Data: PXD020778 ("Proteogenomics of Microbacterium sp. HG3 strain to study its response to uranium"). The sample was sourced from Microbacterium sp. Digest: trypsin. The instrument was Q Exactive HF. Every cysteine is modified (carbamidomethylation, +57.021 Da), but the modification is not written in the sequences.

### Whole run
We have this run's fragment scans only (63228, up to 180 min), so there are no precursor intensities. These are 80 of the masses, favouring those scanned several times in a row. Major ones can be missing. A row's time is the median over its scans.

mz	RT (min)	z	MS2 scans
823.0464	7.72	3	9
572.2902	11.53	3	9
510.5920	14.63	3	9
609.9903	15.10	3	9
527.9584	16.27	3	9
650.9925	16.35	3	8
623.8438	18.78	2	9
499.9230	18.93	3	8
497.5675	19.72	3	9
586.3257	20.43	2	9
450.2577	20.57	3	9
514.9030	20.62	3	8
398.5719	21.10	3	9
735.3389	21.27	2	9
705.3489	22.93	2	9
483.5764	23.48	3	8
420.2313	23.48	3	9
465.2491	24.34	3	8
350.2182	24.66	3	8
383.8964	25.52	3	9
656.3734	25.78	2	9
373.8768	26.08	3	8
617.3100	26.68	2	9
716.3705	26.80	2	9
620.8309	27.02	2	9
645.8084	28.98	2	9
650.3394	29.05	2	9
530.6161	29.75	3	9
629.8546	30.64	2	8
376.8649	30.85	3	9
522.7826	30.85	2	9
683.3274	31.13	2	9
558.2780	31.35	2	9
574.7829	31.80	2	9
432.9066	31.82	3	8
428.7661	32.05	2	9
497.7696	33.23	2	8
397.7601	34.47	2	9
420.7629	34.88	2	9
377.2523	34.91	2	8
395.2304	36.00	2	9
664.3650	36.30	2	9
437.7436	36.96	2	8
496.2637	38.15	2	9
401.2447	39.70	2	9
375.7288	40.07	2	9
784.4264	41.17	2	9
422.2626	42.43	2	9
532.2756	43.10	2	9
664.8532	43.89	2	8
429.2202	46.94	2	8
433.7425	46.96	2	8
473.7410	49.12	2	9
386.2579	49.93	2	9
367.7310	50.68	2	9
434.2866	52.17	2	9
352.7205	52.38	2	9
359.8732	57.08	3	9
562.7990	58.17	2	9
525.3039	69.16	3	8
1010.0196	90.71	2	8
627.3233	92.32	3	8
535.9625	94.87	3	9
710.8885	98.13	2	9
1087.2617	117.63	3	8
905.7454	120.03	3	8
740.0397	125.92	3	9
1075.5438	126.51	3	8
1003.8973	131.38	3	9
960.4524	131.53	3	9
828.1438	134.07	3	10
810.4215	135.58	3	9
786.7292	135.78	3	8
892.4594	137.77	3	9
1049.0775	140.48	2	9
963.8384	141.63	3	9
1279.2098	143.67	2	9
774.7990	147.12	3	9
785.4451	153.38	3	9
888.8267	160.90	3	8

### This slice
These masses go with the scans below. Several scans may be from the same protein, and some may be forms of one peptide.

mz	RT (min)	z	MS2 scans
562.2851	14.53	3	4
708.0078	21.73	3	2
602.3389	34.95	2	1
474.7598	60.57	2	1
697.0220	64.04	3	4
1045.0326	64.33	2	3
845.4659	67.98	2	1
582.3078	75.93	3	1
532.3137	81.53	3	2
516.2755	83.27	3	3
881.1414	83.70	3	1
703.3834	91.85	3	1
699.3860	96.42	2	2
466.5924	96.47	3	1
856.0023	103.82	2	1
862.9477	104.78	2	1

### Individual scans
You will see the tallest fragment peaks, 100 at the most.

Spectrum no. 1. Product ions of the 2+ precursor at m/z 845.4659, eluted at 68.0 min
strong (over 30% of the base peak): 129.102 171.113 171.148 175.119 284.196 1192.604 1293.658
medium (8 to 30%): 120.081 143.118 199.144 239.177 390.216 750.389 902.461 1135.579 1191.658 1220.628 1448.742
First choice: VAIITGGASGIGFATAQR
Estimated confidence: 90%
Interpreted peaks:
120.081 imm F
143.118 a2
171.113 b2
175.119 y1
284.196 b3
750.389 y7
1135.579 y12
1192.604 y13
1293.658 y14

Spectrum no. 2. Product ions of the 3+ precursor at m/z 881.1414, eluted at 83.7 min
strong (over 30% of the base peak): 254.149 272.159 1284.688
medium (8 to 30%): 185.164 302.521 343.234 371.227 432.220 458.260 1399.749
First choice: GTLVLSSGIETLADPKGGSVIVDAADR
Estimated confidence: 60%
Interpreted peaks:
254.149 b3-H2O
272.159 b3
343.234 a4
371.227 b4
432.220 y4
1284.688 y13

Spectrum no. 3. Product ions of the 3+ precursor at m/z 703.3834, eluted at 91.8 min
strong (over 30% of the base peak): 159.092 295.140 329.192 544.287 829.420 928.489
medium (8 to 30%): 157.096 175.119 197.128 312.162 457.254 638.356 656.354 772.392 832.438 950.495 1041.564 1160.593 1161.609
First choice: QIAETLPGASVLVGDLSQPGR
Estimated confidence: 90%
Interpreted peaks:
157.096 internal VG
175.119 y1
312.162 y3-NH3
329.192 y3
457.254 y4
544.287 y5
638.356 b6-H2O
656.354 b6
772.392 y7
829.420 y8
928.489 y9
950.495 b10-H2O
1041.564 y10

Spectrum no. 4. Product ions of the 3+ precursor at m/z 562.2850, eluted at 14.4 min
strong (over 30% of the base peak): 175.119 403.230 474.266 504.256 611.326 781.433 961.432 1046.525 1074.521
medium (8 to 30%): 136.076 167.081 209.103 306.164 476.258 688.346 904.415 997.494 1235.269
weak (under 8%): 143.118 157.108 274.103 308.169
First choice: RSPYPSSEGIHAVER
Estimated confidence: 99%
Interpreted peaks:
136.076 imm Y
157.108 y1-H2O
175.119 y1
209.103 internal HA
274.103 internal SEG
306.164 y5++
308.169 internal GIH
403.230 y3
474.266 y4
476.258 a4
504.256 b4
611.326 y5
688.346 b6
781.433 y7
904.415 b8
961.432 b9
1046.525 a10
1074.521 b10

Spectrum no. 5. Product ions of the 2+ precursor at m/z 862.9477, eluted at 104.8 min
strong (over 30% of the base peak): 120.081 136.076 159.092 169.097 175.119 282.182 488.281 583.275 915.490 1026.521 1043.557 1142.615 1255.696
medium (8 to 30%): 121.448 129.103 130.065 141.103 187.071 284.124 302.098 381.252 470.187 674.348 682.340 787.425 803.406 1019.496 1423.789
First choice: DADPALVQQLADEIAR
Estimated confidence: 99%
Interpreted peaks:
141.103 internal PA-CO
169.097 internal PA
175.119 y1
187.071 b2
282.182 internal PAL
284.124 internal ADP
302.098 b3
381.252 internal PALV
470.187 b5
488.281 y4
583.275 b6
674.348 y6
682.340 b7
787.425 y7
915.490 y8
1026.521 y9-NH3
1043.557 y9
1142.615 y10
1255.696 y11
1423.789 y13

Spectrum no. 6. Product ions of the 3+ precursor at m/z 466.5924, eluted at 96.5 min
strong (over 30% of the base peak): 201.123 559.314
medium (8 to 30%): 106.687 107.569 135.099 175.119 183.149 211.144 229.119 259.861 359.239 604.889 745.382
First choice: DITPLLADAEALR
Estimated confidence: 90%
Interpreted peaks:
175.119 y1
183.149 internal PL-CO
201.123 a2
211.144 internal PL
229.119 b2
359.239 y3
559.314 y5
745.382 y7

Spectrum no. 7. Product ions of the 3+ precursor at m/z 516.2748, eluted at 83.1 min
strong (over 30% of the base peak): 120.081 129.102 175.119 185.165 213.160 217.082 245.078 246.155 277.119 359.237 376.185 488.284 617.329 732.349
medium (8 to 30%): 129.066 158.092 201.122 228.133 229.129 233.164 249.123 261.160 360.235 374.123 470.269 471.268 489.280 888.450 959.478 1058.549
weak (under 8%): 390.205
First choice: VLFEVAGVDEELAR
Estimated confidence: 99%
Interpreted peaks:
120.081 imm F
129.066 internal AG
158.092 y1-NH3
175.119 y1
185.165 a2
213.160 b2
217.082 internal DE-CO
228.133 internal VAG
229.129 y2-NH3
233.164 internal LF-CO
245.078 internal DE
246.155 y2
249.123 internal FE-CO
261.160 internal LF
277.119 internal FE
359.237 y3
360.235 b3
374.123 internal DEE
376.185 internal FEV
390.205 internal LFE
470.269 y4-H2O
471.268 b4-H2O
488.284 y4
489.280 b4
617.329 y5
732.349 y6
888.450 y8
959.478 y9
1058.549 y10

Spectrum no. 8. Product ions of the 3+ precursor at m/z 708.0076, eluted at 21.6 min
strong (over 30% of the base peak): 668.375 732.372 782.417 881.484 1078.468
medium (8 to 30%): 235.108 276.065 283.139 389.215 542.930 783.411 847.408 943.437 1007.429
First choice: VKASNPNAVYACDPVM[Oxidation]GNAK
Estimated confidence: 90%
Interpreted peaks:
235.108 internal YA
276.065 internal CD
283.139 internal PNA
389.215 y4
668.375 y7-CH4SO
732.372 y7
782.417 b8
881.484 b9
943.437 y9-CH4SO
1007.429 y9
1078.468 y10

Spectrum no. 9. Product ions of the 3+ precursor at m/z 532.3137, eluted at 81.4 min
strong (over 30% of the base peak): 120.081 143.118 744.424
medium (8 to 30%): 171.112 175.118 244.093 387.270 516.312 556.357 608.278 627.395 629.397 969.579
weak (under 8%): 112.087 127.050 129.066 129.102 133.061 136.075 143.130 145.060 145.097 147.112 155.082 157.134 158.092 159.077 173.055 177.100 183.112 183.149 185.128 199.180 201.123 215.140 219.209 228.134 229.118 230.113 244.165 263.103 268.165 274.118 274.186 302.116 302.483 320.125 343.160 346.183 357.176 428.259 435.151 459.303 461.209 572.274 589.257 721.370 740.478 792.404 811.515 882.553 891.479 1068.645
First choice: GILDQVSAALAPGVRK
Estimated confidence: 99%
Interpreted peaks:
112.087 imm R-NH3
129.102 y1-H2O
143.118 a2
147.112 y1
171.112 b2
230.113 internal SAA
343.160 internal DQV
357.176 internal LDQ
459.303 y4
556.357 y5
627.395 y6
740.478 y7
811.515 y8
882.553 y9
969.579 y10
1068.645 y11

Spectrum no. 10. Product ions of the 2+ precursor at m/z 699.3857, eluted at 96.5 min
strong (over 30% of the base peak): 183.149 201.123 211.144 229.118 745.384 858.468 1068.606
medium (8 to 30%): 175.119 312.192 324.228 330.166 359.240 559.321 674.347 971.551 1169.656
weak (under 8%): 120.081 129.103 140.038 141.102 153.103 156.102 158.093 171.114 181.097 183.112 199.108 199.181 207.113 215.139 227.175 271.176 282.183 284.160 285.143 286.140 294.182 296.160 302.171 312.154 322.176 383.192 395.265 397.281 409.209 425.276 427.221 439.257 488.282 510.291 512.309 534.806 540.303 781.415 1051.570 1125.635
The same neutral mass as scan 6, in a different charge state and at about the same time. Recurring here: scan 6's b2, y1, y3, y5 and y7.
First choice: DITPLLADAEALR
Estimated confidence: 99%
Interpreted peaks:
158.093 y1-NH3
171.114 internal TP-CO
175.119 y1
181.097 internal TP-H2O
183.149 internal PL-CO
199.108 internal TP
199.181 internal LL-CO
201.123 a2
211.144 internal PL
215.139 internal IT
227.175 internal LL
229.118 b2
271.176 y2-NH3
294.182 internal ITP-H2O
302.171 a3
312.154 b3-H2O
312.192 internal ITP
324.228 internal PLL
330.166 b3
359.240 y3
395.265 internal PLLA
409.209 b4-H2O
425.276 internal ITPL
427.221 b4
488.282 y4
510.291 internal PLLAD
512.309 a5
534.806 y10++
540.303 b5
559.321 y5
674.347 y6
745.384 y7
858.468 y8
971.551 y9
1051.570 y10-NH3
1068.606 y10
1169.656 y11

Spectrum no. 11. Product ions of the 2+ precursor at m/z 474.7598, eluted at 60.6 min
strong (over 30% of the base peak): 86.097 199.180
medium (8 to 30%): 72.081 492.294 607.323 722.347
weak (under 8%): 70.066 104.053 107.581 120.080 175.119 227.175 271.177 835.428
First choice: LLDDGFIR
Estimated confidence: 99%
Interpreted peaks:
86.097 imm L/I
120.080 imm F
175.119 y1
199.180 a2
227.175 b2
271.177 y2-NH3
492.294 y4
607.323 y5
722.347 y6
835.428 y7

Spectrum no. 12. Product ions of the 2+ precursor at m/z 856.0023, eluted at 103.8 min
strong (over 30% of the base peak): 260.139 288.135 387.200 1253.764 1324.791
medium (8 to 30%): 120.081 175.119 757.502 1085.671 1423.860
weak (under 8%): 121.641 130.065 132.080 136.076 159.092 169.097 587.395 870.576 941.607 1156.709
First choice: TWVAPAGSALAVSVLLR
Estimated confidence: 99%
Interpreted peaks:
159.092 imm W
169.097 internal AP
175.119 y1
260.139 a2
288.135 b2
387.200 b3
587.395 y5
757.502 y7
870.576 y8
941.607 y9
1085.671 y11
1156.709 y12
1253.764 y13
1324.791 y14
1423.860 y15

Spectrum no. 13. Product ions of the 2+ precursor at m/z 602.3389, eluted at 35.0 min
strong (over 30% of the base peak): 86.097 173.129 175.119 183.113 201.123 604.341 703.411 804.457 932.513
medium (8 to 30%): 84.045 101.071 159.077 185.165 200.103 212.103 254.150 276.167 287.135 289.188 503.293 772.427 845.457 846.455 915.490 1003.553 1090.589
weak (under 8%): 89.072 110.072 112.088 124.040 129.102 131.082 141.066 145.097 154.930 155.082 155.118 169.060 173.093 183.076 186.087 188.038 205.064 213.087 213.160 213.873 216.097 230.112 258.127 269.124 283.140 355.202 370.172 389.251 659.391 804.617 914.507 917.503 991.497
First choice: LSAQTVTNITR
Estimated confidence: 99%
Interpreted peaks:
84.045 imm Q-NH3
86.097 imm L/I
101.071 imm Q
112.088 imm R-NH3
131.082 internal SA-CO
141.066 internal SA-H2O
159.077 internal SA
173.129 a2
175.119 y1
183.113 b2-H2O
200.103 internal AQ
201.123 b2
212.103 internal QT-H2O
216.097 internal TN
230.112 internal QT
254.150 b3-H2O
269.124 internal SAQ-H2O
276.167 y2
287.135 internal SAQ
389.251 y3
503.293 y4
604.341 y5
703.411 y6
804.457 y7
914.507 y8-H2O
915.490 y8-NH3
932.513 y8
1003.553 y9
1090.589 y10

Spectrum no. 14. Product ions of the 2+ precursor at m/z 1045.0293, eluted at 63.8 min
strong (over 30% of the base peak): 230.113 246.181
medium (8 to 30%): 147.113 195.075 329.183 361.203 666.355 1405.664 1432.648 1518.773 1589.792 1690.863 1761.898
First choice: TQVATALEQSASHVSFADVK
Estimated confidence: 90%
Interpreted peaks:
147.113 y1
230.113 b2
246.181 y2
329.183 b3
361.203 y3
666.355 y6

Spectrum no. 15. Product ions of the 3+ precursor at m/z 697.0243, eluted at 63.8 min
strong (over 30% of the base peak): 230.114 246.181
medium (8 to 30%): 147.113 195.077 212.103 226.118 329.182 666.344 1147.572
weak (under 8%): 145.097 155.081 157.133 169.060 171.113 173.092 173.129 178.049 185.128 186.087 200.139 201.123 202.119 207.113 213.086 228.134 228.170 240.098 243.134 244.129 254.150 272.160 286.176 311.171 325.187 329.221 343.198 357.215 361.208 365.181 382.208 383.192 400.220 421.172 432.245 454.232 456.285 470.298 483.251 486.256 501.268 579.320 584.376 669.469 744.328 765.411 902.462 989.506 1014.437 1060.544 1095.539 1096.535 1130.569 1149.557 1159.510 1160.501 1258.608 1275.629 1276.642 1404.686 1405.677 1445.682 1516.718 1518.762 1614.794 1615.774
The same neutral mass as scan 14, at another charge and at about the same time. Shared peaks include that scan's b2, b3, y1, y2, y3 and y6.
First choice: TQVATALEQSASHVSFADVK
Estimated confidence: 99%
Interpreted peaks:
145.097 internal AT-CO
147.113 y1
155.081 internal AT-H2O
157.133 internal AL-CO
171.113 internal VA
173.092 internal AT
185.128 internal AL
200.139 internal QV-CO
202.119 a2
212.103 b2-H2O
213.086 b2-NH3
226.118 internal ATA-H2O
228.134 internal QV
228.170 y2-H2O
230.114 b2
243.134 internal LE
244.129 internal ATA
246.181 y2
254.150 internal VAT-H2O
272.160 internal VAT
286.176 internal TAL
311.171 b3-H2O
329.182 b3
343.198 y3-H2O
357.215 internal ATAL
361.208 y3
382.208 b4-H2O
383.192 b4-NH3
400.220 b4
421.172 internal SFAD
432.245 y4
483.251 b5-H2O
486.256 y9-H2O++
501.268 b5
579.320 y5
666.344 y6
765.411 y7
902.462 y8
989.506 y9
1060.544 y10
1147.572 y11
1258.608 y12-NH3
1275.629 y12
1276.642 y12 isotope
1404.686 y13

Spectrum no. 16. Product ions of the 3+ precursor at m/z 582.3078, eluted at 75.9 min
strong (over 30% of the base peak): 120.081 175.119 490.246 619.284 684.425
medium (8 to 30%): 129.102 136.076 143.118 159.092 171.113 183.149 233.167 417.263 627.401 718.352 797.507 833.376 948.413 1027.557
First choice: LFRPLGIDDVEWER
Estimated confidence: 99%
Interpreted peaks:
120.081 imm F
143.118 internal LG-CO
159.092 imm W
171.113 internal LG
175.119 y1
233.167 a2
417.263 b3
490.246 y3
619.284 y4
627.401 b5
684.425 b6
718.352 y5
797.507 b7
833.376 y6
948.413 y7
1027.557 b9

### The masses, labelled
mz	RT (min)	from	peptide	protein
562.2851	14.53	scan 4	RSPYPSSEGIHAVER	-
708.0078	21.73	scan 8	VKASNPNAVYACDPVM[Oxidation]GNAK	-
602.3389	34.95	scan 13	LSAQTVTNITR	Sugar kinase (A0A4Y4B3U8)
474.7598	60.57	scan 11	LLDDGFIR	Sugar kinase (A0A4Y4B3U8)
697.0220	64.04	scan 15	TQVATALEQSASHVSFADVK	-
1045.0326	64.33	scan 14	TQVATALEQSASHVSFADVK	-
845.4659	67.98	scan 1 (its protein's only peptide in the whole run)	VAIITGGASGIGFATAQR	3-oxoacyl-ACP reductase (A0ACD4B3B4) (rests on one peptide)
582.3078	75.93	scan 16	LFRPLGIDDVEWER	-
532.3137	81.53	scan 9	GILDQVSAALAPGVRK	-
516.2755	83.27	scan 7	VLFEVAGVDEELAR	rplP
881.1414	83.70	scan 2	GTLVLSSGIETLADPKGGSVIVDAADR (uncertain)	-
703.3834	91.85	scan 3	QIAETLPGASVLVGDLSQPGR	-
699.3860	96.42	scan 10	DITPLLADAEALR	apt
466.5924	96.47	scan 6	DITPLLADAEALR	apt
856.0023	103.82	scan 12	TWVAPAGSALAVSVLLR	-
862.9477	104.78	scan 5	DADPALVQQLADEIAR	-

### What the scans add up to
- Scans 11 and 13: 2 peptides of Sugar kinase (MLI01_11910, A0A4Y4B3U8, Microbacterium maritypicum). These scans cover residues 42-52 and 54-61 of its 410 residues.